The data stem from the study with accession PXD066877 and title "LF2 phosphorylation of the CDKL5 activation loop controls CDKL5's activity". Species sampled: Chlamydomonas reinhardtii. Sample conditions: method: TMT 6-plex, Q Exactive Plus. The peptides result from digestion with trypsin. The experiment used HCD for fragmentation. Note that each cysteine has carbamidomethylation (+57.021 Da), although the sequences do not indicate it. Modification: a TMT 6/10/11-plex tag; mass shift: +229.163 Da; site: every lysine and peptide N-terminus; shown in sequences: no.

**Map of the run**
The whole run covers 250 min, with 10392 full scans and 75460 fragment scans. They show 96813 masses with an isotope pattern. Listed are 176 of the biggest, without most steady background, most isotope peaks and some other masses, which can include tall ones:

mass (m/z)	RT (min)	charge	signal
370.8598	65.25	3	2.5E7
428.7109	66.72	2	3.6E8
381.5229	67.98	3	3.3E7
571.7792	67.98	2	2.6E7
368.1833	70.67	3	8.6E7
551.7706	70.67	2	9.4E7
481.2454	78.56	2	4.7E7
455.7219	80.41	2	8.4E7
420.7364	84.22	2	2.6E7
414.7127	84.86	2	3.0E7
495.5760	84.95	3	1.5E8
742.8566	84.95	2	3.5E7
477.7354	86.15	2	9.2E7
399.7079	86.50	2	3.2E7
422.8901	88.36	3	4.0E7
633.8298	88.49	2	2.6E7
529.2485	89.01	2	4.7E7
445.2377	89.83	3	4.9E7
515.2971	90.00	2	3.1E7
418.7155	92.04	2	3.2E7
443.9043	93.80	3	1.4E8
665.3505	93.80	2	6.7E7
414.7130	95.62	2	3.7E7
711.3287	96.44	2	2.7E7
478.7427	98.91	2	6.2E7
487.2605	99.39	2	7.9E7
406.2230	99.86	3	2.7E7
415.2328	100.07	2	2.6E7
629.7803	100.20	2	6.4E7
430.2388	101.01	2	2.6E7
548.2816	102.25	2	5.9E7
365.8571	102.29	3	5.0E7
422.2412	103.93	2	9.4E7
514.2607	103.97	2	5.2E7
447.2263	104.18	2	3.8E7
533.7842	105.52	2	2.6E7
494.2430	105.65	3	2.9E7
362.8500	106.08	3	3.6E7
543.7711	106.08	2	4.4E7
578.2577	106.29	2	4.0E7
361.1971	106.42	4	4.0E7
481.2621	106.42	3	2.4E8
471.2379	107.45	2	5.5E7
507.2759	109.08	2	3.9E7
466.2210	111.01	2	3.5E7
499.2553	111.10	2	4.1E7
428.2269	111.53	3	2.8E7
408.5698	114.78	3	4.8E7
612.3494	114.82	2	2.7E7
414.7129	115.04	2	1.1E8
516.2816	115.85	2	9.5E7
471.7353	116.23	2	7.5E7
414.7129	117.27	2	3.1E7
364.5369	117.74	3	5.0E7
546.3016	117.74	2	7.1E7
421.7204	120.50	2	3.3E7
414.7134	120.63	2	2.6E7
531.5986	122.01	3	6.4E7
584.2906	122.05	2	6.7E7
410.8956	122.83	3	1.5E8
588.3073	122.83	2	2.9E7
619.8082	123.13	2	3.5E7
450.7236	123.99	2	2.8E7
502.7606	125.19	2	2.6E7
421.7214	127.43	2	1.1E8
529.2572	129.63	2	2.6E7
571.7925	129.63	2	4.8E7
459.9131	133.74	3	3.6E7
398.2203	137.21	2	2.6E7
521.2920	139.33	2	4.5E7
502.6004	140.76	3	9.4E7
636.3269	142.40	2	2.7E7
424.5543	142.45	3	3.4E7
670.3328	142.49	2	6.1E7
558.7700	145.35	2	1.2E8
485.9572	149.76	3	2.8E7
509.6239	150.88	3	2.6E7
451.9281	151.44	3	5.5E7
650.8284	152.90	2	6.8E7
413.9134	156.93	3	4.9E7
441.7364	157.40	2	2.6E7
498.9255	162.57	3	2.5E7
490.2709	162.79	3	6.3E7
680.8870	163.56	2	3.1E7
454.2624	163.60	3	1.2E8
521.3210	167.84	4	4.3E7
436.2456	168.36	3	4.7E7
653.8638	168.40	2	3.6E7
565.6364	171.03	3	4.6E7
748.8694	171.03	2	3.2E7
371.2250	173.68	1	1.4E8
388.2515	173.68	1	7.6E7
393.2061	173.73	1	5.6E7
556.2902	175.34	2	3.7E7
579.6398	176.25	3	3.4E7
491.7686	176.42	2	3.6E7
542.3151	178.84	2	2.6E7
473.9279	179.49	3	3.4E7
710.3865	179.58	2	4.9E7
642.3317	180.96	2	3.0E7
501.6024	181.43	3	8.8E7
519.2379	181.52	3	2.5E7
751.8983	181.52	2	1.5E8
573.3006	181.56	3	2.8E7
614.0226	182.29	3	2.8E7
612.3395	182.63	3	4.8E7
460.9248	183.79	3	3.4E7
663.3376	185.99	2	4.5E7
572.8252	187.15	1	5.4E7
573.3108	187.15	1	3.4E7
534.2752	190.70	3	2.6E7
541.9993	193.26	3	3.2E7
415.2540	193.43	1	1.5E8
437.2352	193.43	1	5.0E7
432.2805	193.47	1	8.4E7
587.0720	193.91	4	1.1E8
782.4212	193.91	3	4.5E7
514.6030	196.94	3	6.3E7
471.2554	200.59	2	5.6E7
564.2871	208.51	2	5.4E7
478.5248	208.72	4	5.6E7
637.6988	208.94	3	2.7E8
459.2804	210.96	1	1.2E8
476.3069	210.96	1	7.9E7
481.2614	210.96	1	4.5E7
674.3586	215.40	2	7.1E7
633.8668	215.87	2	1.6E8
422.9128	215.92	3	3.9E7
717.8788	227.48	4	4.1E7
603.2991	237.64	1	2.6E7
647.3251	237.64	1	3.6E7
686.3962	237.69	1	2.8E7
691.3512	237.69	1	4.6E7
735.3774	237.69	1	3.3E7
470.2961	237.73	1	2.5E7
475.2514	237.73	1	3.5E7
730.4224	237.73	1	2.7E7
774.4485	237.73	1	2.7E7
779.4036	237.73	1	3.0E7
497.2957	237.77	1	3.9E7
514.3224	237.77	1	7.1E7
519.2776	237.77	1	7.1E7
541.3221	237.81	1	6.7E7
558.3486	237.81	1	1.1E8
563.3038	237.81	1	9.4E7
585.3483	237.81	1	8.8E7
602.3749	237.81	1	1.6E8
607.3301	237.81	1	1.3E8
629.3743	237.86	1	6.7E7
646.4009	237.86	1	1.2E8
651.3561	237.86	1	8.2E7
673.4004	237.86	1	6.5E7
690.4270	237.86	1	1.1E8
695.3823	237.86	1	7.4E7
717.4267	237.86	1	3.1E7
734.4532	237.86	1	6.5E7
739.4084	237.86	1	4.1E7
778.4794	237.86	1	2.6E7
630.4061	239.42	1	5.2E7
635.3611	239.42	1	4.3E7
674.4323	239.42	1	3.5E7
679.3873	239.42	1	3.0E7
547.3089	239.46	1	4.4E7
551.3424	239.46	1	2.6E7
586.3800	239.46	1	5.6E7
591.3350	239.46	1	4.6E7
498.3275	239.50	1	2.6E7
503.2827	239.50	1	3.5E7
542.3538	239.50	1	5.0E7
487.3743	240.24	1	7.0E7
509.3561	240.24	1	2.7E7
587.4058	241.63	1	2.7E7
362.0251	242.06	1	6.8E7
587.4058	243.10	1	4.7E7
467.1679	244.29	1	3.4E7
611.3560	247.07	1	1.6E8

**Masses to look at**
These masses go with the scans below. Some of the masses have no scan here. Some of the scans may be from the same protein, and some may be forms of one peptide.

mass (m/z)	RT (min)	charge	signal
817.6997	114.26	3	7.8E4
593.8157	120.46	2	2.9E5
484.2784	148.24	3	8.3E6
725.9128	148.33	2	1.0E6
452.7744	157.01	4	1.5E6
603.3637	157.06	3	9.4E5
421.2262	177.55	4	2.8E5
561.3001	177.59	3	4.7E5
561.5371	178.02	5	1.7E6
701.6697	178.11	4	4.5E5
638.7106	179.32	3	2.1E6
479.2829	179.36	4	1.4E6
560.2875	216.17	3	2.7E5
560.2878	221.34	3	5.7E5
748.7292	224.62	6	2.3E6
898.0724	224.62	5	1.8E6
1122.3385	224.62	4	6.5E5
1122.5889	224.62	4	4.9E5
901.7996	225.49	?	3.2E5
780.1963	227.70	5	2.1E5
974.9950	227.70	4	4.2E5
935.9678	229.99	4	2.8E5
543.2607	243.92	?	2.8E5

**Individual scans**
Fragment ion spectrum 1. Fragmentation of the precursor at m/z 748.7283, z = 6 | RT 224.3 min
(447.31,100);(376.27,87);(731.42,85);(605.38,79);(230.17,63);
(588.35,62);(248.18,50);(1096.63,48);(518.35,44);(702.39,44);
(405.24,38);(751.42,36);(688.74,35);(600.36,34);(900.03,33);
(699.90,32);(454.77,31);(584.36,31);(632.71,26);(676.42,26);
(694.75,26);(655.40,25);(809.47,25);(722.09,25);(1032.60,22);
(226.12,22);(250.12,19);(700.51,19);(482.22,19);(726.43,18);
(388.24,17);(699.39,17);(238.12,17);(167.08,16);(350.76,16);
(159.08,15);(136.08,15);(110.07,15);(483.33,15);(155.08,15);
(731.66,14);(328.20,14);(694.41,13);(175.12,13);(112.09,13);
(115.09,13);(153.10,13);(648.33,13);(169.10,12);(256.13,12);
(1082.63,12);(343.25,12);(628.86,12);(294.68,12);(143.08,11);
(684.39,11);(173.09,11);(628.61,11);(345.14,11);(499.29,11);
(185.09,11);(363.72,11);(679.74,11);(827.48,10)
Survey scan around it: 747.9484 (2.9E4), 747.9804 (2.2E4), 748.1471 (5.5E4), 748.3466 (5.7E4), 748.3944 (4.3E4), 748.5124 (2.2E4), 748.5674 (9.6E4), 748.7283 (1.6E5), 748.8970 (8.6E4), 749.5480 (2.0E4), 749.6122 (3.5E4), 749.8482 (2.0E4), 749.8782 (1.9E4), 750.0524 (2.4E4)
Explained peaks:
  376.27 y1 +K
  447.31 y2 +A
  518.35 y3 +A
  605.38 y4 +S
  676.42 y5 +A
  343.25 b1 +L
  700.51 b2 +K
  350.76 b2 2+
  483.33 b5 2+ +PPA
  900.03 b12 2+
  600.36 b12 3+
  632.71 b13 3+ +P
  1032.60 b15 2+ +PA
  688.74 b15 3+
  1096.63 b16 2+ +Q
  731.42 b16 3+
  588.35 y4-NH3
  294.68 y4-NH3 2+
  115.09 AA-CO internal
  143.08 AA internal
  155.08 AT-H2O internal
  159.08 SA internal
  167.08 PS-H2O internal
  169.10 PA internal
  173.09 AT internal
  185.09 PS internal
  226.12 PQ internal
  238.12 PSA-H2O internal
  256.13 PSA internal
  345.14 TGAD internal
  482.22 PPSAE internal
  112.09 imm. R-NH3
  230.17 tag ion
Proposed peptides: {"LKPPAPERPPQEPPAQPST[+79.9663]PPSAEPSAATGADTASAAK at M+2": "30%", "LKPPAPERPPQEPPAQPSTPPS[+79.9663]AEPSAATGADTASAAK at M+2": "10%", "LKPPAPERPPQEPPAQPSTPPSAEPS[+79.9663]AATGADTASAAK at M+2": "10%", "LKPPAPERPPQEPPAQPS[+79.9663]TPPSAEPSAATGADTASAAK at M+2": "10%"}
The site of the modification is ambiguous.
Source protein: Uncharacterized protein (CHLRE_13g562250v5, A0A2K3CZ11), if the peptide is right

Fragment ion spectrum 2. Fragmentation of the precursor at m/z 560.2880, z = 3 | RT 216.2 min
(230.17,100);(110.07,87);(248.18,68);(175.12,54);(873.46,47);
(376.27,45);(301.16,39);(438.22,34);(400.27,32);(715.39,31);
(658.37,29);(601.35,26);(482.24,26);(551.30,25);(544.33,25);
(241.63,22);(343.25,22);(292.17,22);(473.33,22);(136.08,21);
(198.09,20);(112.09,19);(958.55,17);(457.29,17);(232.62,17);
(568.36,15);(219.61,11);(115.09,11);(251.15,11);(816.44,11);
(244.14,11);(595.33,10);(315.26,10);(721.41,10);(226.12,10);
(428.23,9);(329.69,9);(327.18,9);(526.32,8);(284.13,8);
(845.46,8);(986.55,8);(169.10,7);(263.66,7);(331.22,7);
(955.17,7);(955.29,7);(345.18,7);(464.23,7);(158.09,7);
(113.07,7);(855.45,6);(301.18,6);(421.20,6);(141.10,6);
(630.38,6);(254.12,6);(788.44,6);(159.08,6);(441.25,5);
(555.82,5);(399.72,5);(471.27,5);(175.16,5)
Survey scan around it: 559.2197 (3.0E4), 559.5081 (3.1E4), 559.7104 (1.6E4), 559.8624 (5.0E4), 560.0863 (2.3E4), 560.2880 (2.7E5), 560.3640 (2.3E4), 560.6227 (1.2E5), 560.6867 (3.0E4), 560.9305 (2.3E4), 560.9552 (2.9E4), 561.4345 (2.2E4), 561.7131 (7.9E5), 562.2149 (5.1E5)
Explained peaks:
  175.12 y1 +R
  343.25 b1 +L
  400.27 b2 +G
  457.29 b3 +G
  544.33 b4 +S
  601.35 b5 +G
  658.37 b6 +G
  715.39 b7 +G
  816.44 b8 +T
  873.46 b9 +G
  986.55 b10 +L
  158.09 y1-NH3
  244.14 y2-H3PO4
  345.18 y3-H3PO4
  482.24 y4-H3PO4
  241.63 y4-H3PO4 2+
  595.33 y5-H3PO4
  526.32 b4-H2O
  855.45 b9-H2O
  315.26 a1
  630.38 a6
  788.44 a8
  845.46 a9
  958.55 a10
  159.08 GT internal
  251.15 LH internal
  110.07 imm. H
  112.09 imm. R-NH3
  230.17 tag ion
Proposed peptides: {"LGGSGGGTGLLHTS[+79.9663]R": "95%", "LGGSGGGTGLLHT[+79.9663]SR": "5%"}
The site of the modification is ambiguous.
Source protein: Uncharacterized protein (CHLRE_11g468900v5, A0A2K3D867)

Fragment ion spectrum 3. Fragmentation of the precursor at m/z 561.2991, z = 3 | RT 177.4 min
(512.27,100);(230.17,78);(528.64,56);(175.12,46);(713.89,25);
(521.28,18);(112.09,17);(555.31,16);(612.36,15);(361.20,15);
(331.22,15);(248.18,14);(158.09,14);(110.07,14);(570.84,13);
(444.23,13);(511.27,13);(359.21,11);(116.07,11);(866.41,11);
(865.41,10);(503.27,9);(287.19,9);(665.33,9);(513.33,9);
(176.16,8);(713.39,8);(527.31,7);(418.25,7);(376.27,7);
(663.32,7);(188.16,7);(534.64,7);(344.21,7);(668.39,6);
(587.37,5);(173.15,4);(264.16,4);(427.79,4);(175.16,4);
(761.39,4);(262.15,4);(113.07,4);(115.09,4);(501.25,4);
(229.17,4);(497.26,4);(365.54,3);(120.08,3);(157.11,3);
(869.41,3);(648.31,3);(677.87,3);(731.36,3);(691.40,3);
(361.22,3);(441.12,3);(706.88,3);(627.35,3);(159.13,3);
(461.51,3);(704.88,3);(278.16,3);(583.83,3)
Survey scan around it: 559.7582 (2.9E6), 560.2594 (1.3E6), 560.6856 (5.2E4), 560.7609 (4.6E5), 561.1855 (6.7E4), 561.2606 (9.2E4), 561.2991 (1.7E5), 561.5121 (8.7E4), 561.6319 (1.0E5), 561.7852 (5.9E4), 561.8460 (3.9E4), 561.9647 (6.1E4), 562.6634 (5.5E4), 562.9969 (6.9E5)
Explained peaks:
  175.12 y1 +R
  361.20 y2 +W
  331.22 b1 +T
  418.25 b2 +S
  555.31 b3 +H
  278.16 b3 2+
  668.39 b4 +I
  513.33 b5 2+ +K
  570.84 b6 2+ +D
  157.11 y1-H2O
  158.09 y1-NH3
  444.23 y3-H3PO4
  583.83 y7-H3PO4 2+
  627.35 y8-H3PO4 2+
  612.36 b7-H3PO4 2+
  527.31 a3
  528.64 prec-H3PO4 3+
  110.07 imm. H
  112.09 imm. R-NH3
  230.17 tag ion
Proposed peptides: {"TSHIKDT[+79.9663]WR": "99%"}
Source protein: Uncharacterized protein (CHLRE_13g562250v5, A0A2K3CZ11)

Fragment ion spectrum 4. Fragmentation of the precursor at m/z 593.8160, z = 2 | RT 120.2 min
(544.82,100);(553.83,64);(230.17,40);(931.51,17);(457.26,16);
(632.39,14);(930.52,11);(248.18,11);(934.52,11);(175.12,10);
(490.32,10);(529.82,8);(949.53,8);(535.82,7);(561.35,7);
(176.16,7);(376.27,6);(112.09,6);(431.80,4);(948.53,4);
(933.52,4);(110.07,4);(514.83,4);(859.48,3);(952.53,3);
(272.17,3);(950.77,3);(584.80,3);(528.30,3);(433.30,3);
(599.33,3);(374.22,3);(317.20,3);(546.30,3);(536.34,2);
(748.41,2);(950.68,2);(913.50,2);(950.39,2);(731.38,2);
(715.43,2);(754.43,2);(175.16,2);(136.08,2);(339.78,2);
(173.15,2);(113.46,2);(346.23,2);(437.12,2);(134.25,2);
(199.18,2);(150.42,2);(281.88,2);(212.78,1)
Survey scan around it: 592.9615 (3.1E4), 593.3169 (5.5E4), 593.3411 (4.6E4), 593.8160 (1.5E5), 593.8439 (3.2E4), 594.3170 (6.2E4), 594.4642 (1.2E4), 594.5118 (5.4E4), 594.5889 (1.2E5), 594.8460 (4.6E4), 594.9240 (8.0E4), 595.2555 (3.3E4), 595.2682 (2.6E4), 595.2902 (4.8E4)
Explained peaks:
  376.27 y1 +K
  433.30 y2 +G
  490.32 y3 +G
  561.35 y4 +A
  632.39 y5 +A
  317.20 b1 +S
  374.22 b2 +G
  715.43 y6-H3PO4
  457.26 b3-H3PO4
  528.30 b4-H3PO4
  599.33 b5-H3PO4
  346.23 a2
  544.82 prec-H3PO4 2+
  584.80 prec-H2O 2+
  230.17 tag ion
Proposed peptides: {"SGT[+79.9663]AAGGK": "99%"}
Source protein: Uncharacterized protein (CHLRE_13g562250v5, A0A2K3CZ11)

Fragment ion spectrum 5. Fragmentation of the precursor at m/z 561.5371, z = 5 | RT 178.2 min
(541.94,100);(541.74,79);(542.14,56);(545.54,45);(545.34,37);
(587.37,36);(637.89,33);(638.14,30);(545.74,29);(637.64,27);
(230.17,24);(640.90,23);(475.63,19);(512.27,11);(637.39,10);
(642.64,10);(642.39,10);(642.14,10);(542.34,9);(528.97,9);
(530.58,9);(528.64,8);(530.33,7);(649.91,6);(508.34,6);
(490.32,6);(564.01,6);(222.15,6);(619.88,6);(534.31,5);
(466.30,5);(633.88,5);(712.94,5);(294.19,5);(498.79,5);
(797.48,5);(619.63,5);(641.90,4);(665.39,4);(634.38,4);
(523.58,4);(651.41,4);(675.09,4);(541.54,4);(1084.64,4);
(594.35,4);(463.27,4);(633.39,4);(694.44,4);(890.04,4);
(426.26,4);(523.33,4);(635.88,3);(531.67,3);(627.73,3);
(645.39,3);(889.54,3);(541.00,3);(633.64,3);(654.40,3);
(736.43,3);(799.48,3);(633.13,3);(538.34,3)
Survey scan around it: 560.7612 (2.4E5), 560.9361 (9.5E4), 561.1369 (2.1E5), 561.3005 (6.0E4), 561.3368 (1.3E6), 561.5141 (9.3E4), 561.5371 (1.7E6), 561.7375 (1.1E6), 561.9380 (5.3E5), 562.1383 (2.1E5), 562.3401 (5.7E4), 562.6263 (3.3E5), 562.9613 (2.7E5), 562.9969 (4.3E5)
Explained peaks:
  490.32 y3 +GGK
  587.37 y4 +P
  294.19 y4 2+
  508.34 y6 2+ +AK
  222.15 b2 2+ +GR
  463.27 b8 2+
  498.79 b9 2+ +A
  534.31 b10 2+ +A
  712.94 b11 2+ +K
  475.63 b11 3+
  541.00 b13 3+ +PV
  640.90 y9-H3PO4 2+
  426.26 b2-NH3
  594.35 b4-NH3
  665.39 b5-NH3
  736.43 b6-NH3
  541.74 prec-H3PO4 5+
  230.17 tag ion
  541.94 prec-H3PO4 5+ isotope
  542.14 prec-H3PO4 5+ 2nd isotope
  542.34 prec-H3PO4 5+ 3rd isotope
Proposed peptides: {"GRPAAAATAAKPVS[+79.9663]AKPGGK at M+1": "90%"}
Source protein: Uncharacterized protein (CHLRE_13g562250v5, A0A2K3CZ11)

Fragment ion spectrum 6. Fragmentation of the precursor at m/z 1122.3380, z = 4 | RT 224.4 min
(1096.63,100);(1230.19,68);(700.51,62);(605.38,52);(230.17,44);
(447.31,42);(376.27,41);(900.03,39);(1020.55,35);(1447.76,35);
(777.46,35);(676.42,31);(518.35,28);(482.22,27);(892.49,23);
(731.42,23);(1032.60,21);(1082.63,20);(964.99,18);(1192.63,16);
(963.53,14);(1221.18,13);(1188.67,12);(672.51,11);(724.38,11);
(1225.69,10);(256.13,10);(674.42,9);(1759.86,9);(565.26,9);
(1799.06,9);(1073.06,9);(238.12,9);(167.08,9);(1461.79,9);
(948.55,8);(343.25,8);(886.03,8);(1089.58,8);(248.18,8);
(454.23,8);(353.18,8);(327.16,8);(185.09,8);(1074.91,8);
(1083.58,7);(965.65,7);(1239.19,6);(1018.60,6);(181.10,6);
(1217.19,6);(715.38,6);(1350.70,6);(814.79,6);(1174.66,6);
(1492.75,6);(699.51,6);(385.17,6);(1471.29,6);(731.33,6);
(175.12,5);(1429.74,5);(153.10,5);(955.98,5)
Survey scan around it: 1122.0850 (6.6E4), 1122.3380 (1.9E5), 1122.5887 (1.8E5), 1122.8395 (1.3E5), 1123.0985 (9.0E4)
Explained peaks:
  376.27 y1 +K
  447.31 y2 +A
  518.35 y3 +A
  605.38 y4 +S
  676.42 y5 +A
  777.46 y6 +T
  892.49 y7 +D
  963.53 y8 +A
  1020.55 y9 +G
  1192.63 y11 +AT
  1350.70 y13 +SA
  1447.76 y14 +P
  724.38 y14 2+
  964.99 y19 2+
  343.25 b1 +L
  700.51 b2 +K
  965.65 b5 +PPA
  674.42 b8 2+ +PER
  1799.06 b12
  900.03 b12 2+
  948.55 b13 2+ +P
  1032.60 b15 2+ +PA
  1096.63 b16 2+ +Q
  731.42 b16 3+
  1188.67 b18 2+ +PS
  1429.74 y14-H2O
  715.38 y14-H2O 2+
  955.98 y19-H2O 2+
  1230.19 b19-H3PO4 2+
  672.51 a2
  167.08 PS-H2O internal
  185.09 PS internal
  238.12 PSA-H2O internal
  256.13 PSA internal
  327.16 PSAA internal
  353.18 PPSA internal
  385.17 PSAE internal
  482.22 PPSAE internal
  230.17 tag ion
Proposed peptides: {"LKPPAPERPPQEPPAQPST[+79.9663]PPSAEPSAATGADTASAAK at M+1": "80%", "LKPPAPERPPQEPPAQPSTPPS[+79.9663]AEPSAATGADTASAAK at M+1": "15%", "LKPPAPERPPQEPPAQPS[+79.9663]TPPSAEPSAATGADTASAAK at M+1": "5%"}
The site of the modification is ambiguous.
Source protein: Uncharacterized protein (CHLRE_13g562250v5, A0A2K3CZ11)

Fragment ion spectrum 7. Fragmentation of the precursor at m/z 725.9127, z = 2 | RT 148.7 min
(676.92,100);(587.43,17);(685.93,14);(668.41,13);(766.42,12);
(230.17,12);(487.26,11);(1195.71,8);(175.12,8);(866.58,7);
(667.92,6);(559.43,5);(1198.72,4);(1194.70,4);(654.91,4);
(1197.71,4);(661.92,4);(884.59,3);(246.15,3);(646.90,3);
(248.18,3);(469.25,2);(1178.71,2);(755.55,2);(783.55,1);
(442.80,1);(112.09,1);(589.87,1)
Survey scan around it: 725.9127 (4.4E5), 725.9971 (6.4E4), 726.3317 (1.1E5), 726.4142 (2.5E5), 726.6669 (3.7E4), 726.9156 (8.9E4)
Explained peaks:
  175.12 y1 +R
  246.15 y2 +A
  487.26 y5 +PGS
  587.43 b1 +K
  783.55 b3 +PV
  469.25 y5-H2O
  766.42 y8-H3PO4
  866.58 b4-H3PO4
  589.87 b8-H3PO4 2+
  559.43 a1
  755.55 a3
  676.92 prec-H3PO4 2+
  112.09 imm. R-NH3
  230.17 tag ion
Proposed peptides: {"KPVT[+79.9663]PGSAR": "55%", "KPVTPGS[+79.9663]AR": "45%"}
The site of the modification is ambiguous.
Source protein: Uncharacterized protein (CHLRE_13g562250v5, A0A2K3CZ11)

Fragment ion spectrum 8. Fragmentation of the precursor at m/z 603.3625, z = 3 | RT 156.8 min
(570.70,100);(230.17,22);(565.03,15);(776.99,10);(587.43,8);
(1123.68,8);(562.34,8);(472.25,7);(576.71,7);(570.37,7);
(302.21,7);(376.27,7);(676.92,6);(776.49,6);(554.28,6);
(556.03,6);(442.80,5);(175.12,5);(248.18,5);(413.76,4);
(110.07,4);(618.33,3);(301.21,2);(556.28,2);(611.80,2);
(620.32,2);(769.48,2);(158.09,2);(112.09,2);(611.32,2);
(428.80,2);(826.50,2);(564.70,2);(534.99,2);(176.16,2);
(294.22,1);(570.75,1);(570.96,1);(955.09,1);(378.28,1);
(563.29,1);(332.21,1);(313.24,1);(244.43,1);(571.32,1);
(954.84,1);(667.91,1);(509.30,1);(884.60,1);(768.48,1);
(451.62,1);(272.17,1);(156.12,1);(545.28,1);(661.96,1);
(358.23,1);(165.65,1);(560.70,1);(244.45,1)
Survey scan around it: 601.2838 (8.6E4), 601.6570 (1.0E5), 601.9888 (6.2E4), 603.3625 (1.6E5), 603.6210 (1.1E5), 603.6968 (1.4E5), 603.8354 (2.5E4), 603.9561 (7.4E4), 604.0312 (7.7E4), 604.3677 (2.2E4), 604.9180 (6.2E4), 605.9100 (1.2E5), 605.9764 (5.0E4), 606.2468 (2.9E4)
Explained peaks:
  376.27 y1 +K
  302.21 y3 2+ +AR
  611.32 y9 2+
  587.43 b1 +K
  294.22 b1 2+
  884.60 b4 +PVT
  442.80 b4 2+
  826.50 y6-H3PO4
  413.76 y6-H3PO4 2+
  554.28 y8-NH3 2+
  1123.68 y9-H3PO4
  562.34 y9-H3PO4 2+
  667.91 b9-H3PO4 2+
  570.70 prec-H3PO4 3+
  112.09 imm. R-NH3
  230.17 tag ion
Proposed peptides: {"KPVTPGS[+79.9663]ARK": "85%"}
Source protein: Uncharacterized protein (CHLRE_13g562250v5, A0A2K3CZ11)

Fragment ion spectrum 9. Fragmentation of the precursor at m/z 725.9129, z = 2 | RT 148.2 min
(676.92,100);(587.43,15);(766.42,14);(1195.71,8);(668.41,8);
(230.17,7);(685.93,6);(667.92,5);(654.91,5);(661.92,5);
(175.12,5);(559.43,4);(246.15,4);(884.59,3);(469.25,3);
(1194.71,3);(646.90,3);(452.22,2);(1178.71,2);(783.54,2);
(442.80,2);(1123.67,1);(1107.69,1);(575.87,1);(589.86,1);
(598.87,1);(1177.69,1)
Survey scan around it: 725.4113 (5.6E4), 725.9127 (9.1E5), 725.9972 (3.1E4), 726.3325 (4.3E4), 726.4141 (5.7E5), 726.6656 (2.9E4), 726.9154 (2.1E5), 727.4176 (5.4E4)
Against scan 8, this peptide measures about 357.25 Da lighter. Shared peaks include that scan's b1, b4 and b4 2+.
Explained peaks:
  175.12 y1 +R
  246.15 y2 +A
  587.43 b1 +K
  783.54 b3 +PV
  884.59 b4 +T
  442.80 b4 2+
  469.25 y5-H3PO4
  766.42 y8-H3PO4
  1107.69 b7-H3PO4
  589.86 b8-H3PO4 2+
  559.43 a1
  676.92 prec-H3PO4 2+
  230.17 tag ion
Proposed peptides: {"KPVTPGS[+79.9663]AR": "99%"}
Source protein: Uncharacterized protein (CHLRE_13g562250v5, A0A2K3CZ11)

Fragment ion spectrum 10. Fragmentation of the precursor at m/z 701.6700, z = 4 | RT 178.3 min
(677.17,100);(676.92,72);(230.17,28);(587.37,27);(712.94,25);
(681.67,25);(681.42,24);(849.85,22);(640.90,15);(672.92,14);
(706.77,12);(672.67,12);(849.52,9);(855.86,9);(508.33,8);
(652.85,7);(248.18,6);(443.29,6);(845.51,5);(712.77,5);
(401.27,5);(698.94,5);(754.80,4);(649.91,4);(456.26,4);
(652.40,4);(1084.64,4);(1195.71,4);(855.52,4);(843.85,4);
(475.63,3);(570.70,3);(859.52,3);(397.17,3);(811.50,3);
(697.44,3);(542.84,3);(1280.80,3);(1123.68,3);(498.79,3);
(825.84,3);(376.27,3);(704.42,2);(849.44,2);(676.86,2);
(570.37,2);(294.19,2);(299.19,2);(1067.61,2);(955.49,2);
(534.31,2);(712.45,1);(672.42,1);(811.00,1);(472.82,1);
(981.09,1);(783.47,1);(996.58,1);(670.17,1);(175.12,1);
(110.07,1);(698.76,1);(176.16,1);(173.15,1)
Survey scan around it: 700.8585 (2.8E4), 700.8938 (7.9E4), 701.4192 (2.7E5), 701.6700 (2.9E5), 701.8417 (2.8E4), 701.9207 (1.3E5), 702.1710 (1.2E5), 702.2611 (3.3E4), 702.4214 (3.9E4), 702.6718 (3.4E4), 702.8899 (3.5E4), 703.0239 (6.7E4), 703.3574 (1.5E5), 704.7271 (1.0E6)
Explained peaks:
  376.27 y1 +K
  587.37 y4 +PGG
  294.19 y4 2+
  472.82 y5 2+ +K
  508.33 y6 2+ +A
  443.29 b2 +GR
  996.58 b9
  498.79 b9 2+
  1067.61 b10 +A
  534.31 b10 2+
  712.94 b11 2+ +K
  475.63 b11 3+
  811.00 b13 2+ +PV
  542.84 y7-H3PO4 2+
  1280.80 y9-H3PO4
  640.90 y9-H3PO4 2+
  859.52 y10-H2O 2+
  704.42 b11-NH3 2+
  845.51 b14-H3PO4 2+
  676.92 prec-H3PO4 4+
  230.17 tag ion
  677.17 prec-H3PO4 4+ isotope
  811.50 b13 2+ isotope
Proposed peptides: {"GRPAAAATAAKPVS[+79.9663]AKPGGK at M+1": "90%"}
Source protein: Uncharacterized protein (CHLRE_13g562250v5, A0A2K3CZ11)

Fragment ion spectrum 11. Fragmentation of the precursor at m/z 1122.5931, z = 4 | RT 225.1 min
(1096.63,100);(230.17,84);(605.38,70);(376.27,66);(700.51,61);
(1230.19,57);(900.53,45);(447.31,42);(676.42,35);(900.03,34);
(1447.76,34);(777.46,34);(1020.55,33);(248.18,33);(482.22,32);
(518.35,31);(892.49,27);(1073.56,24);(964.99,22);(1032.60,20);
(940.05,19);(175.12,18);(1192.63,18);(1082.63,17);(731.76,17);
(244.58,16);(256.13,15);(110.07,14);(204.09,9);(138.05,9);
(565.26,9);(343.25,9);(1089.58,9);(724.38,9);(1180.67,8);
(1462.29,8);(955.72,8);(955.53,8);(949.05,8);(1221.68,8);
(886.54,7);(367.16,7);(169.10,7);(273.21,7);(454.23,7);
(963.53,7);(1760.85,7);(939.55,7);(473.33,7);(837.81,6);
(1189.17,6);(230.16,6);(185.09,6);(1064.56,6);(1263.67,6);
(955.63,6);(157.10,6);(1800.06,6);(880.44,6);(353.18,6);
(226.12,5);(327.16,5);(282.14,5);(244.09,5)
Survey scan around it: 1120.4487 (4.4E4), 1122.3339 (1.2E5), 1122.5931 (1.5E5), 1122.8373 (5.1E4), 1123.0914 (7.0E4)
Explained peaks:
  376.27 y1 +K
  447.31 y2 +A
  518.35 y3 +A
  605.38 y4 +S
  676.42 y5 +A
  777.46 y6 +T
  892.49 y7 +D
  963.53 y8 +A
  1020.55 y9 +G
  1192.63 y11 +AT
  1263.67 y12 +A
  1447.76 y14 +PS
  724.38 y14 2+
  964.99 y19 2+
  343.25 b1 +L
  700.51 b2 +K
  900.03 b12 2+
  1032.60 b15 2+ +PPA
  1096.63 b16 2+ +Q
  939.55 b13-H2O 2+
  1230.19 b19-H3PO4 2+
  157.10 PS-CO internal
  169.10 PA internal
  185.09 PS internal
  226.12 PQ internal
  244.09 GAD internal
  256.13 PSA internal
  282.14 PPS internal
  327.16 PSAA internal
  353.18 PPSA internal
  482.22 PPSAE internal
  230.17 tag ion
  900.53 b12 2+ isotope
  940.05 b13-H2O 2+ isotope
Proposed peptides: {"LKPPAPERPPQEPPAQPST[+79.9663]PPSAEPSAATGADTASAAK at M+2": "70%", "LKPPAPERPPQEPPAQPS[+79.9663]TPPSAEPSAATGADTASAAK at M+2": "25%"}
The site of the modification is ambiguous.
Source protein: Uncharacterized protein (CHLRE_13g562250v5, A0A2K3CZ11)

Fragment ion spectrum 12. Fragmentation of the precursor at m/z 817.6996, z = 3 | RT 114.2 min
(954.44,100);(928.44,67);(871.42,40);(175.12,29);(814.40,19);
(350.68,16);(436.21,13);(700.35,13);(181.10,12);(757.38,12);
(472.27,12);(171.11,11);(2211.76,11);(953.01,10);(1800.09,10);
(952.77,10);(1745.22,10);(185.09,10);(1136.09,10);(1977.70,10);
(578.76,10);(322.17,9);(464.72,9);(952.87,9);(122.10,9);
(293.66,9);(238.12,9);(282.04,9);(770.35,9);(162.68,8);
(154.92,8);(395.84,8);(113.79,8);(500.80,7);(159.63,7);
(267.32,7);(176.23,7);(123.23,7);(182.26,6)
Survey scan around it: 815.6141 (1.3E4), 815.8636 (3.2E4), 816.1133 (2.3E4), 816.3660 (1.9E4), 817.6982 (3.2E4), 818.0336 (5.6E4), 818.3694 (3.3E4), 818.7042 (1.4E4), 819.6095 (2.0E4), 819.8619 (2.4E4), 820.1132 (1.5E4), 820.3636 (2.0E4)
Explained peaks:
  175.12 y1 +R
  472.27 b4
  700.35 b8
  757.38 b9 +G
  814.40 b10 +G
  871.42 b11 +G
  928.44 b12 +G
  770.35 y8-H3PO4
  954.44 y10-H3PO4
  185.09 PS internal
Proposed peptides: {"GGGAGGGGGGGGPTATTPSSSGGS[+79.9663]THR": "30%", "GGGAGGGGGGGGPTATTPSSS[+79.9663]GGSTHR": "20%", "GGGAGGGGGGGGPTATTPSS[+79.9663]SGGSTHR": "20%", "GGGAGGGGGGGGPTATTPSSSGGST[+79.9663]HR": "10%"}
The site of the modification is ambiguous.
Source protein: TLDc domain-containing protein (CHLRE_10g436950v5, A0A2K3DA95)

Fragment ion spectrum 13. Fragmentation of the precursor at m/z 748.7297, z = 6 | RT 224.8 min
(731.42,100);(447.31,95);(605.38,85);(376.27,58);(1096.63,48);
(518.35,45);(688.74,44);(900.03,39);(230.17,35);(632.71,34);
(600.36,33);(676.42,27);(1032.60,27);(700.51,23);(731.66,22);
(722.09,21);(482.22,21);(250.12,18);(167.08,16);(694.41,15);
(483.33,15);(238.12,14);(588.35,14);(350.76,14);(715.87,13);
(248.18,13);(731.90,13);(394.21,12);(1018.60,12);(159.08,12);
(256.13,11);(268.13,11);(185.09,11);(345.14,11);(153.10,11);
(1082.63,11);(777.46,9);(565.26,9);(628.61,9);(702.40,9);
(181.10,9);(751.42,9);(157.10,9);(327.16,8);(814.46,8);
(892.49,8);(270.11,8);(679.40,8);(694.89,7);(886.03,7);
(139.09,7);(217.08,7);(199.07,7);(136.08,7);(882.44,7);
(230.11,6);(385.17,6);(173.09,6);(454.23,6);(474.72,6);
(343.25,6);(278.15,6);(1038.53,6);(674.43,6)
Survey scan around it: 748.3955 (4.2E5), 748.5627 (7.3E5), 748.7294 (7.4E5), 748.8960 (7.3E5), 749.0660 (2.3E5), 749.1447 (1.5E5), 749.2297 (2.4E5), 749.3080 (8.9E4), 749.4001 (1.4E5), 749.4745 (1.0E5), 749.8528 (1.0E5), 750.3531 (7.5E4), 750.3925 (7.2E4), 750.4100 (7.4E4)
Explained peaks:
  376.27 y1 +K
  447.31 y2 +A
  518.35 y3 +A
  605.38 y4 +S
  676.42 y5 +A
  777.46 y6 +T
  892.49 y7 +D
  343.25 b1 +L
  700.51 b2 +K
  350.76 b2 2+
  483.33 b5 2+ +PPA
  674.43 b8 2+ +PER
  900.03 b12 2+
  600.36 b12 3+
  632.71 b13 3+ +P
  1032.60 b15 2+ +PA
  688.74 b15 3+
  1096.63 b16 2+ +Q
  731.42 b16 3+
  588.35 y4-NH3
  715.87 y14-NH3 2+
  157.10 PS-CO internal
  159.08 SA internal
  167.08 PS-H2O internal
  173.09 AT internal
  185.09 PS internal
  199.07 DT-H2O internal
  217.08 DT internal
  230.11 SAA internal
  238.12 PSA-H2O internal
  256.13 PSA internal
  327.16 PSAA internal
  345.14 TGAD internal
  385.17 PSAE internal
  394.21 PPAQ internal
  482.22 PPSAE internal
  230.17 tag ion
Proposed peptides: {"LKPPAPERPPQEPPAQPST[+79.9663]PPSAEPSAATGADTASAAK at M+2": "35%", "LKPPAPERPPQEPPAQPSTPPSAEPS[+79.9663]AATGADTASAAK at M+2": "15%", "LKPPAPERPPQEPPAQPSTPPS[+79.9663]AEPSAATGADTASAAK at M+2": "15%", "LKPPAPERPPQEPPAQPSTPPSAEPSAAT[+79.9663]GADTASAAK at M+2": "15%"}
The site of the modification is ambiguous.
Source protein: Uncharacterized protein (CHLRE_13g562250v5, A0A2K3CZ11), if the peptide is right

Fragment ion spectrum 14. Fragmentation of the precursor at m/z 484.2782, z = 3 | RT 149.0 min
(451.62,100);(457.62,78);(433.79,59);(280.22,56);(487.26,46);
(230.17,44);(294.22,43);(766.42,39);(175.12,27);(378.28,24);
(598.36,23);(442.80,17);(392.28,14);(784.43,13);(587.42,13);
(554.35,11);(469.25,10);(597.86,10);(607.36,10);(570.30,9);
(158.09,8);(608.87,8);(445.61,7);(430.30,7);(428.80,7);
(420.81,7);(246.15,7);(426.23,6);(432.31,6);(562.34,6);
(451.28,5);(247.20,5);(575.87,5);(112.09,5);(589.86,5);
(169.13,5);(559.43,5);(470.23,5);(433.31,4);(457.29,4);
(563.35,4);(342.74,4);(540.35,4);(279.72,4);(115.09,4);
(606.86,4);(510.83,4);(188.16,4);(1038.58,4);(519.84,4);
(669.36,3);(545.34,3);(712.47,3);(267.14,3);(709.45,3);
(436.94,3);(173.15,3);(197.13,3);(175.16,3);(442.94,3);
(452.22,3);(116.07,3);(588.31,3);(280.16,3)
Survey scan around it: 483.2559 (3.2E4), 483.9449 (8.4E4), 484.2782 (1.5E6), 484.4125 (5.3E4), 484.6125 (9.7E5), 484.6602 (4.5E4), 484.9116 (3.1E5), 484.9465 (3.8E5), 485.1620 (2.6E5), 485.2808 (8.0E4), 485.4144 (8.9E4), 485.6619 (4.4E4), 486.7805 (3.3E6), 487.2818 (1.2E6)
The same neutral mass as scan 9, in a different charge state. A modification may sit on another residue here, which would move the fragments between the two sites. The peaks in common include scan 9's b1, y1 and y2.
Explained peaks:
  175.12 y1 +R
  246.15 y2 +A
  487.26 y5 +PGS
  587.42 b1 +K
  294.22 b1 2+
  342.74 b2 2+ +P
  392.28 b3 2+ +V
  158.09 y1-NH3
  469.25 y5-H2O
  470.23 y5-NH3
  570.30 y6-H3PO4
  669.36 y7-H3PO4
  766.42 y8-H3PO4
  433.79 b4-H3PO4 2+
  510.83 b6-H3PO4 2+
  554.35 b7-H3PO4 2+
  589.86 b8-H3PO4 2+
  559.43 a1
  451.62 prec-H3PO4 3+
  169.13 PV-CO internal
  197.13 PV internal
  112.09 imm. R-NH3
  230.17 tag ion
Proposed peptides: {"KPVT[+79.9663]PGSAR": "99%"}
Source protein: Uncharacterized protein (CHLRE_13g562250v5, A0A2K3CZ11)

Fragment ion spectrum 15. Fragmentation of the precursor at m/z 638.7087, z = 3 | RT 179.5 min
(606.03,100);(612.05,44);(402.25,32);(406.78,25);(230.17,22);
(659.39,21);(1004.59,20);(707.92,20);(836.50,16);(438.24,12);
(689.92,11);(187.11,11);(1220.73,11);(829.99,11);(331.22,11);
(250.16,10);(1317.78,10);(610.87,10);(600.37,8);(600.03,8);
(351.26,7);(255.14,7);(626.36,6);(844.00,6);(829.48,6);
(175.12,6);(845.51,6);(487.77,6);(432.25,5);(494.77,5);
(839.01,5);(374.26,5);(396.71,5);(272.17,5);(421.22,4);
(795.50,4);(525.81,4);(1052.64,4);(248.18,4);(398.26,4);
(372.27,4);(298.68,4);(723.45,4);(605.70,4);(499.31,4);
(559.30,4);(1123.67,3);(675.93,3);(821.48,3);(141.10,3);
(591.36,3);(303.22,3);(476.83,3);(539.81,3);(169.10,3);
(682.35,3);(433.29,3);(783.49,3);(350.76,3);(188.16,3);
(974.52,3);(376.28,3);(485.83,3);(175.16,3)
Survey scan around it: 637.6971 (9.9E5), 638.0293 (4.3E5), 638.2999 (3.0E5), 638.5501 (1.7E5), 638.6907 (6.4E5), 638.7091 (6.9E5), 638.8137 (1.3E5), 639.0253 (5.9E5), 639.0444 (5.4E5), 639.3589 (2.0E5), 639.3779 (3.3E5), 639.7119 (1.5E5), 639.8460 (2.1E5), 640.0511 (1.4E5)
Explained peaks:
  175.12 y1 +R
  272.17 y2 +P
  626.36 y6
  836.50 y8 +PL
  1004.59 y10 +PA
  372.27 b2 2+ +KR
  539.81 b5 2+ +S[+79.9663]PA
  255.14 y2-NH3
  406.78 b3-H3PO4 2+
  723.45 b10-H3PO4 2+
  230.17 tag ion
Proposed peptides: {"KRS[+79.9663]PAPLPGTVPR": "99%"}
Source protein: Uncharacterized protein (CHLRE_13g562250v5, A0A2K3CZ11)

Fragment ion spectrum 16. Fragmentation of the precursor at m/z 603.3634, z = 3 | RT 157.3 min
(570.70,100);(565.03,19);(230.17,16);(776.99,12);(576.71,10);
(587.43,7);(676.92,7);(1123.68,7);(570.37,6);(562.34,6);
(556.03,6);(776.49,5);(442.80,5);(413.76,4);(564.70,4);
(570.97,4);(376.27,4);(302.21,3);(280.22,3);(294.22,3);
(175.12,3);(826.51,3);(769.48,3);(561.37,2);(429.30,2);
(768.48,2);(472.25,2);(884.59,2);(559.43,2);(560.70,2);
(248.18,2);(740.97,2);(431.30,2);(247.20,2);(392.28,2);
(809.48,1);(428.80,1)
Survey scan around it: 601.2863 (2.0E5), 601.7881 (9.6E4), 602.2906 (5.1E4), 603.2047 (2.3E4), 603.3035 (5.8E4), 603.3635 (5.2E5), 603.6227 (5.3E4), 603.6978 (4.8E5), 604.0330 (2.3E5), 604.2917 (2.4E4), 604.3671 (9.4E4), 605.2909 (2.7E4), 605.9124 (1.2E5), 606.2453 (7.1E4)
The same precursor as scan 8. The peaks in common include scan 8's b1, b1 2+, b4, b4 2+, y1 and y3 2+.
Explained peaks:
  376.27 y1 +K
  302.21 y3 2+ +AR
  587.43 b1 +K
  294.22 b1 2+
  392.28 b3 2+ +PV
  884.59 b4 +T
  442.80 b4 2+
  826.51 y6-H3PO4
  413.76 y6-H3PO4 2+
  1123.68 y9-H3PO4
  562.34 y9-H3PO4 2+
  559.43 a1
  570.70 prec-H3PO4 3+
  230.17 tag ion
Proposed peptides: {"KPVTPGS[+79.9663]ARK": "98%"}
Source protein: Uncharacterized protein (CHLRE_13g562250v5, A0A2K3CZ11)

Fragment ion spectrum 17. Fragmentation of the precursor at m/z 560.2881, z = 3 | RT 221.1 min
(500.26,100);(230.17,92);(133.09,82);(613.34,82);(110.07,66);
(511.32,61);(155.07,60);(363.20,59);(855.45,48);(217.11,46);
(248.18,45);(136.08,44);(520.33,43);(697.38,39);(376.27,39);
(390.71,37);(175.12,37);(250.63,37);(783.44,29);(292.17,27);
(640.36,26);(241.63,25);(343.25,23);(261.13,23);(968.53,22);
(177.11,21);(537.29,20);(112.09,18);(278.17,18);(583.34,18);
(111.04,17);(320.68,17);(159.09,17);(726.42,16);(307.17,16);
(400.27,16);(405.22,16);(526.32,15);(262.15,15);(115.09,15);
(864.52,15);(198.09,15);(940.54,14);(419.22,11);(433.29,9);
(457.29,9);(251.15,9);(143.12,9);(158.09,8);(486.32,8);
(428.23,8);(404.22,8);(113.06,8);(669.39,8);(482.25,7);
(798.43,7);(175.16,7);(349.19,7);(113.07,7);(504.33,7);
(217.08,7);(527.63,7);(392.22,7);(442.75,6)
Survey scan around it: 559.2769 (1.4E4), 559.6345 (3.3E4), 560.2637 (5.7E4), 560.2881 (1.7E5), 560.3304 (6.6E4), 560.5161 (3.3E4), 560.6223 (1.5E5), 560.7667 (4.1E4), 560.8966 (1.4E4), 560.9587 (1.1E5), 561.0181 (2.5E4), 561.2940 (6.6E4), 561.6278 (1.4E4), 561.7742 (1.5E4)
Same precursor as scan 2, but 5 min later. A modification may sit on another residue here, which would move the fragments between the two sites. The peaks in common include that scan's b1, b2, b3 and y1.
Explained peaks:
  175.12 y1 +R
  262.15 y2 +S
  363.20 y3 +T
  500.26 y4 +H
  250.63 y4 2+
  613.34 y5 +L
  307.17 y5 2+
  726.42 y6 +L
  783.44 y7 +G
  392.22 y7 2+
  442.75 y8 2+ +T
  343.25 b1 +L
  400.27 b2 +G
  457.29 b3 +G
  158.09 y1-NH3
  482.25 y4-H2O
  241.63 y4-H2O 2+
  526.32 b4-H3PO4
  583.34 b5-H3PO4
  640.36 b6-H3PO4
  697.38 b7-H3PO4
  798.43 b8-H3PO4
  855.45 b9-H3PO4
  968.53 b10-H3PO4
  527.63 prec-H3PO4 3+
  251.15 LH internal
  110.07 imm. H
  112.09 imm. R-NH3
  230.17 tag ion
Proposed peptides: {"LGGS[+79.9663]GGGTGLLHTSR": "99%"}
Source protein: Uncharacterized protein (CHLRE_11g468900v5, A0A2K3D867)

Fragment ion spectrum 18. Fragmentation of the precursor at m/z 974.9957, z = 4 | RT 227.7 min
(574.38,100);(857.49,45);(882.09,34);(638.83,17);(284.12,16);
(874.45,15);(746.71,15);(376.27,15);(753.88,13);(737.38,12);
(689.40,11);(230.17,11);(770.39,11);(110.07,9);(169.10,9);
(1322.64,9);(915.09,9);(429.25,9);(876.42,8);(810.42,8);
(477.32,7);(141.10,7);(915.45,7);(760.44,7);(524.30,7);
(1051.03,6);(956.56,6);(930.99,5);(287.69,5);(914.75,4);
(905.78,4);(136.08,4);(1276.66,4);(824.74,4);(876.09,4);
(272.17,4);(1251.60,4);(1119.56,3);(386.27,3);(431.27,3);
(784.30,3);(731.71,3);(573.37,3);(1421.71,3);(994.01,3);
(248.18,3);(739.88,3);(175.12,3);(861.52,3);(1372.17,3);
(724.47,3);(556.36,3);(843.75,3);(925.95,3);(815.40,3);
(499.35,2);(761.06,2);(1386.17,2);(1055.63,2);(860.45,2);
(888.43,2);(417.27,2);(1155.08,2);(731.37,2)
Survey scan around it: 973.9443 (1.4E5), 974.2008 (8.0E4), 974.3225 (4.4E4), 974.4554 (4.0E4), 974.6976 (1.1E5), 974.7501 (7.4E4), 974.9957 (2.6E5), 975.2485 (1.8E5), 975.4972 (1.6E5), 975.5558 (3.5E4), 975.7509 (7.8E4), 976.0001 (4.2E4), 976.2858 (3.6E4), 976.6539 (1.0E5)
Explained peaks:
  376.27 y1 +K
  477.32 y2 +T
  574.38 y3 +P
  287.69 y3 2+
  689.40 y4 +D
  760.44 y5 +A
  857.49 y6 +P
  429.25 y6 2+
  956.56 y7 +V
  1055.63 y8 +V
  386.27 b1 +R
  499.35 b2 +L
  724.47 b5 +PGA
  861.52 b6 +H
  431.27 b6 2+
  524.30 b8 2+ +GE
  1276.66 b11 +GGD
  638.83 b11 2+
  753.88 b13 2+ +TE
  810.42 b14 2+ +L
  874.45 b15 2+ +Q
  930.99 b16 2+ +L
  914.75 b25 3+
  556.36 y3-H2O
  1251.60 y22-NH3 2+
  994.01 b18-H3PO4 2+
  1051.03 b20-H3PO4 2+
  1119.56 b21-H3PO4 2+
  1155.08 b22-H3PO4 2+
  1322.64 b25-H3PO4 2+
  1372.17 b26-H3PO4 2+
  1421.71 b27-H3PO4 2+
  141.10 PA-CO internal
  169.10 PA internal
  284.12 PAD internal
  110.07 imm. H
  136.08 imm. Y
  230.17 tag ion
  915.09 b25 3+ isotope
Proposed peptides: {"RLPGAHGEGGDTELQLGS[+79.9663]GGHAYGDVVVPADPTK at M+1": "99%"}
Source protein: Calx-beta domain-containing protein (CHLRE_11g479600v5, A0A2K3D8M1)

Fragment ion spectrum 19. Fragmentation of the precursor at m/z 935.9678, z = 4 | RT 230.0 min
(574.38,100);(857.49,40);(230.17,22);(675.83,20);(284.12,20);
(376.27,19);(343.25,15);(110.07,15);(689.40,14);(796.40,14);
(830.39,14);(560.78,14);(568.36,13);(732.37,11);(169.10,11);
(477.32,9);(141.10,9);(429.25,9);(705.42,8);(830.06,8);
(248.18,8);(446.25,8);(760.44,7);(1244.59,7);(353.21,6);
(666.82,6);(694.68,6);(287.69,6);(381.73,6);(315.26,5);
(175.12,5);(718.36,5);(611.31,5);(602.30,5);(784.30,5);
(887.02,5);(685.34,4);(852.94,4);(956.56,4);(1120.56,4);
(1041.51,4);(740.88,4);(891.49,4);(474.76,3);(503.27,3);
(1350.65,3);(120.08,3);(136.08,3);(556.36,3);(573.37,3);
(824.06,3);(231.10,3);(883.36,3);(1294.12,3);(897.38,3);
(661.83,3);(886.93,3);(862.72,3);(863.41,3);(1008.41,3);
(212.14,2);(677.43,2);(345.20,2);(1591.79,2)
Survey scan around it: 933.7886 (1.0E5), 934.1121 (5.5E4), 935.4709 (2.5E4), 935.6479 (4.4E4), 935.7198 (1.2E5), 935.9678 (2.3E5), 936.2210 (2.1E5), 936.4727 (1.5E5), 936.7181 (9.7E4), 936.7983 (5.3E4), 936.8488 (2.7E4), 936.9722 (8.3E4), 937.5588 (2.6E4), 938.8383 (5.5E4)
Explained peaks:
  376.27 y1 +K
  477.32 y2 +T
  574.38 y3 +P
  287.69 y3 2+
  689.40 y4 +D
  345.20 y4 2+
  760.44 y5 +A
  857.49 y6 +P
  429.25 y6 2+
  956.56 y7 +V
  343.25 b1 +L
  568.36 b4 +PGA
  705.42 b5 +H
  353.21 b5 2+
  381.73 b6 2+ +G
  891.49 b7 +E
  446.25 b7 2+
  474.76 b8 2+ +G
  503.27 b9 2+ +G
  1120.56 b10 +D
  560.78 b10 2+
  611.31 b11 2+ +T
  1350.65 b12 +E
  675.83 b12 2+
  732.37 b13 2+ +L
  1591.79 b14 +Q
  796.40 b14 2+
  852.94 b15 2+ +L
  862.72 b24 3+
  556.36 y3-H2O
  602.30 b11-H2O 2+
  666.82 b12-H2O 2+
  1041.51 b20-H3PO4 2+
  1244.59 b24-H3PO4 2+
  1294.12 b25-H3PO4 2+
  315.26 a1
  677.43 a5
  141.10 PA-CO internal
  169.10 PA internal
  231.10 TE internal
  284.12 PAD internal
  110.07 imm. H
  136.08 imm. Y
  230.17 tag ion
Proposed peptides: {"LPGAHGEGGDTELQLGS[+79.9663]GGHAYGDVVVPADPTK at M+1": "95%"}
Source protein: Calx-beta domain-containing protein (CHLRE_11g479600v5, A0A2K3D8M1)

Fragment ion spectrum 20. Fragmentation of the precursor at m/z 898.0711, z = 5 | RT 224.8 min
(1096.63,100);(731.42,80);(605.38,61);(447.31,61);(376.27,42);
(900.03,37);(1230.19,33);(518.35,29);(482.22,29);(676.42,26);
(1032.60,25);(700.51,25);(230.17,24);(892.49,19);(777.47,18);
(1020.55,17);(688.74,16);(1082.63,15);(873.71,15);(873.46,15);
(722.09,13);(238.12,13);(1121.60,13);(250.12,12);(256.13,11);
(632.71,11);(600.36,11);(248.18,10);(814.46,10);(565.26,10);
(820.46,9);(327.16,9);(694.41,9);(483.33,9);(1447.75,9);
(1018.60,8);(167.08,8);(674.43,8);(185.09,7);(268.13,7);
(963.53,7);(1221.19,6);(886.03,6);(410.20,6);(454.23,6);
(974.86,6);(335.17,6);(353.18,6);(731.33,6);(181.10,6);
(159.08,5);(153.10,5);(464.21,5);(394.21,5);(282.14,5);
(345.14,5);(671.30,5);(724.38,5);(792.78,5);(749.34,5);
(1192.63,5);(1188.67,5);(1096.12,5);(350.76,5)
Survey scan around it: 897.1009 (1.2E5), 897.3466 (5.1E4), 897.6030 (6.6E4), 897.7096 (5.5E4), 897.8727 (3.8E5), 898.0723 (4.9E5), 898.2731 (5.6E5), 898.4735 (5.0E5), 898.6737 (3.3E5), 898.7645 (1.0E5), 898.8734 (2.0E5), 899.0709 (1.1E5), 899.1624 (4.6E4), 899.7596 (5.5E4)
Explained peaks:
  376.27 y1 +K
  447.31 y2 +A
  518.35 y3 +A
  605.38 y4 +S
  676.42 y5 +A
  777.47 y6 +T
  892.49 y7 +D
  963.53 y8 +A
  1020.55 y9 +G
  1121.60 y10 +T
  1192.63 y11 +A
  1447.75 y14 +PSA
  724.38 y14 2+
  700.51 b2 +LK
  350.76 b2 2+
  483.33 b5 2+ +PPA
  674.43 b8 2+ +PER
  900.03 b12 2+
  600.36 b12 3+
  632.71 b13 3+ +P
  1032.60 b15 2+ +PA
  688.74 b15 3+
  1096.63 b16 2+ +Q
  731.42 b16 3+
  1188.67 b18 2+ +PS
  792.78 b18 3+
  1230.19 b19-H3PO4 2+
  159.08 SA internal
  167.08 PS-H2O internal
  185.09 PS internal
  238.12 PSA-H2O internal
  256.13 PSA internal
  282.14 PPS internal
  327.16 PSAA internal
  345.14 TGAD internal
  353.18 PPSA internal
  394.21 PPAQ internal
  482.22 PPSAE internal
  230.17 tag ion
Proposed peptides: {"LKPPAPERPPQEPPAQPST[+79.9663]PPSAEPSAATGADTASAAK at M+1": "85%", "LKPPAPERPPQEPPAQPS[+79.9663]TPPSAEPSAATGADTASAAK at M+1": "5%"}
The site of the modification is ambiguous.
Source protein: Uncharacterized protein (CHLRE_13g562250v5, A0A2K3CZ11)

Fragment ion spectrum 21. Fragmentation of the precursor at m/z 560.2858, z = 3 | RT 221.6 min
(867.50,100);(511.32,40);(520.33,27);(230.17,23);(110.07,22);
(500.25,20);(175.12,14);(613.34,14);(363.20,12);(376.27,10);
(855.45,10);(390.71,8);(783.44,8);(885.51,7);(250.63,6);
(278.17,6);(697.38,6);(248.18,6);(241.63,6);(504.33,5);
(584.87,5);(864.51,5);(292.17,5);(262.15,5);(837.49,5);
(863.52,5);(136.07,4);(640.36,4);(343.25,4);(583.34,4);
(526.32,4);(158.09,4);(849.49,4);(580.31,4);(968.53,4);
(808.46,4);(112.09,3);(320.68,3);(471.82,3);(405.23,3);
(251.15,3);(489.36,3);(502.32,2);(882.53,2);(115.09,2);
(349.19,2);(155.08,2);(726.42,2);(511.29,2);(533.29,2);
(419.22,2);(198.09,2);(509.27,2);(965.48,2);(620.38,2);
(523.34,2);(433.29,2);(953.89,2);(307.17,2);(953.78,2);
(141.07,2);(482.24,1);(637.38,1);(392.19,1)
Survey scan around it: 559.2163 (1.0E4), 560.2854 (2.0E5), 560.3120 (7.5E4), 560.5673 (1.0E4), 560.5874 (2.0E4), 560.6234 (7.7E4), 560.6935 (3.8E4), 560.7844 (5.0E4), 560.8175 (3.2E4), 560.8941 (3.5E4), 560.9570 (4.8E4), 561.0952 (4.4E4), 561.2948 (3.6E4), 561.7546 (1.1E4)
The same precursor as scan 17. Recurring here: scan 17's y2, y3, y4, y4 2+, y5, y5 2+, y6 and y7.
Explained peaks:
  175.12 y1 +R
  262.15 y2 +S
  363.20 y3 +T
  500.25 y4 +H
  250.63 y4 2+
  613.34 y5 +L
  307.17 y5 2+
  726.42 y6 +L
  783.44 y7 +G
  343.25 b1 +L
  158.09 y1-NH3
  482.24 y4-H2O
  241.63 y4-H2O 2+
  526.32 b4-H3PO4
  583.34 b5-H3PO4
  640.36 b6-H3PO4
  697.38 b7-H3PO4
  855.45 b9-H3PO4
  968.53 b10-H3PO4
  110.07 imm. H
  112.09 imm. R-NH3
  230.17 tag ion
Proposed peptides: {"LGGS[+79.9663]GGGTGLLHTSR": "99%"}
Source protein: Uncharacterized protein (CHLRE_11g468900v5, A0A2K3D867)

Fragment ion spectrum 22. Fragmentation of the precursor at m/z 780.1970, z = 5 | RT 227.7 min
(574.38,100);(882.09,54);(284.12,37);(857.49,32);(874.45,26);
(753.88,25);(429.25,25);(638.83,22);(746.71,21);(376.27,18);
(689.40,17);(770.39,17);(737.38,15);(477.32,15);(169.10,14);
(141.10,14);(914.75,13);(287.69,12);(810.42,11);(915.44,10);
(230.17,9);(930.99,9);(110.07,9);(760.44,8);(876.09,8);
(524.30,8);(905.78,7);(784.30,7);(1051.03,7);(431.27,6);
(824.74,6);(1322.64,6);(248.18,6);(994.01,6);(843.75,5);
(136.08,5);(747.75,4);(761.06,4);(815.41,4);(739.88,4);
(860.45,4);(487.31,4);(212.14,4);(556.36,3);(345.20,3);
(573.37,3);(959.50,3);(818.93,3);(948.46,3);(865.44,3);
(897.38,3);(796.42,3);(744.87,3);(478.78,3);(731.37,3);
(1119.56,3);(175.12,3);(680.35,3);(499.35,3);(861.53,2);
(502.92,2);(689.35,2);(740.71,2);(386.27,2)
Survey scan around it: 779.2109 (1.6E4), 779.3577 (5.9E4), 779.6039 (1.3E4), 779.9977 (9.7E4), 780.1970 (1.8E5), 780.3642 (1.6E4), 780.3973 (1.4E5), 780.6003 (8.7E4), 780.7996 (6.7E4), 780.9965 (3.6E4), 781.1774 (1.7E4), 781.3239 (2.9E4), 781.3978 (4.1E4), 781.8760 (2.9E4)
Explained peaks:
  376.27 y1 +K
  477.32 y2 +T
  574.38 y3 +P
  287.69 y3 2+
  689.40 y4 +D
  345.20 y4 2+
  760.44 y5 +A
  857.49 y6 +P
  429.25 y6 2+
  478.78 y7 2+ +V
  386.27 b1 +R
  499.35 b2 +L
  861.53 b6
  431.27 b6 2+
  524.30 b8 2+ +GE
  638.83 b11 2+ +GGD
  689.35 b12 2+ +T
  753.88 b13 2+ +E
  502.92 b13 3+
  810.42 b14 2+ +L
  874.45 b15 2+ +Q
  930.99 b16 2+ +L
  959.50 b17 2+ +G
  914.75 b25 3+
  556.36 y3-H2O
  680.35 b12-H2O 2+
  744.87 b13-H2O 2+
  865.44 b15-H2O 2+
  994.01 b18-H3PO4 2+
  1051.03 b20-H3PO4 2+
  1119.56 b21-H3PO4 2+
  1322.64 b25-H3PO4 2+
  141.10 PA-CO internal
  169.10 PA internal
  284.12 PAD internal
  110.07 imm. H
  136.08 imm. Y
  230.17 tag ion
Proposed peptides: {"RLPGAHGEGGDTELQLGS[+79.9663]GGHAYGDVVVPADPTK at M+1": "99%"}
Source protein: Calx-beta domain-containing protein (CHLRE_11g479600v5, A0A2K3D8M1)

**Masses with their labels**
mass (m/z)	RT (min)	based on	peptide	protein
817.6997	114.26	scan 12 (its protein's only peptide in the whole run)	GGGAGGGGGGGGPTATTPSSSGGS[+79.9663]THR (site uncertain)	TLDc domain-containing protein (A0A2K3DA95) (rests on one peptide)
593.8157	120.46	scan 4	SGT[+79.9663]AAGGK	Uncharacterized protein (A0A2K3CZ11)
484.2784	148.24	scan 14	KPVT[+79.9663]PGSAR	Uncharacterized protein (A0A2K3CZ11)
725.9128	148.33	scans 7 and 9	KPVTPGS[+79.9663]AR	Uncharacterized protein (A0A2K3CZ11)
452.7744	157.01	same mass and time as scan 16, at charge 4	KPVTPGS[+79.9663]ARK	Uncharacterized protein (A0A2K3CZ11)
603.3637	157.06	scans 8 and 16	KPVTPGS[+79.9663]ARK	Uncharacterized protein (A0A2K3CZ11)
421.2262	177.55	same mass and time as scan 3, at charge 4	TSHIKDT[+79.9663]WR	Uncharacterized protein (A0A2K3CZ11)
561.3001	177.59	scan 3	TSHIKDT[+79.9663]WR	Uncharacterized protein (A0A2K3CZ11)
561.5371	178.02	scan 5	GRPAAAATAAKPVS[+79.9663]AKPGGK at M+1	Uncharacterized protein (A0A2K3CZ11)
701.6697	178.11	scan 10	GRPAAAATAAKPVS[+79.9663]AKPGGK at M+1	Uncharacterized protein (A0A2K3CZ11)
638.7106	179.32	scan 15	KRS[+79.9663]PAPLPGTVPR	Uncharacterized protein (A0A2K3CZ11)
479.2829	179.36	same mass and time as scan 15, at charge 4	KRS[+79.9663]PAPLPGTVPR	Uncharacterized protein (A0A2K3CZ11)
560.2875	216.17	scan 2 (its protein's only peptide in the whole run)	LGGSGGGTGLLHTS[+79.9663]R (site uncertain)	Uncharacterized protein (A0A2K3D867) (rests on one peptide)
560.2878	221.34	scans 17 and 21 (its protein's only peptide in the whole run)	LGGS[+79.9663]GGGTGLLHTSR	Uncharacterized protein (A0A2K3D867) (rests on one peptide)
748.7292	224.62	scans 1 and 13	LKPPAPERPPQEPPAQPST[+79.9663]PPSAEPSAATGADTASAAK at M+2 (only a guess)	Uncharacterized protein (A0A2K3CZ11), if the peptide is right
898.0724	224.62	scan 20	LKPPAPERPPQEPPAQPST[+79.9663]PPSAEPSAATGADTASAAK at M+1 (site uncertain)	Uncharacterized protein (A0A2K3CZ11)
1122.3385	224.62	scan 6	LKPPAPERPPQEPPAQPST[+79.9663]PPSAEPSAATGADTASAAK at M+1 (site uncertain)	Uncharacterized protein (A0A2K3CZ11)
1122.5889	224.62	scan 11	LKPPAPERPPQEPPAQPST[+79.9663]PPSAEPSAATGADTASAAK at M+2 (site uncertain)	Uncharacterized protein (A0A2K3CZ11)
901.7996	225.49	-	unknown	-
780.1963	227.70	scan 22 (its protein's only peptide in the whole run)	RLPGAHGEGGDTELQLGS[+79.9663]GGHAYGDVVVPADPTK at M+1	Calx-beta domain-containing protein (A0A2K3D8M1) (rests on one peptide)
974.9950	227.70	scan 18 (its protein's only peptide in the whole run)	RLPGAHGEGGDTELQLGS[+79.9663]GGHAYGDVVVPADPTK at M+1	Calx-beta domain-containing protein (A0A2K3D8M1) (rests on one peptide)
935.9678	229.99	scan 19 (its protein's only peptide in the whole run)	LPGAHGEGGDTELQLGS[+79.9663]GGHAYGDVVVPADPTK at M+1	Calx-beta domain-containing protein (A0A2K3D8M1) (rests on one peptide)
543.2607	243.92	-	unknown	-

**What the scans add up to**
- Scans 3, 4, 5, 6, 7, 8, 9, 10, 11, 14, 15, 16 and 20: 7 peptides of Uncharacterized protein (CHLRE_13g562250v5, A0A2K3CZ11). These scans cover residues 33-70, 82-91, 178-185, 370-389, 1181-1189 and 1223-1235 of its 1471 residues. Scans 1 and 13 may belong here too.
- Scans 18, 19 and 22: 2 peptides of Calx-beta domain-containing protein (CHLRE_11g479600v5, A0A2K3D8M1). These scans cover residues 259-292 of its 796 residues.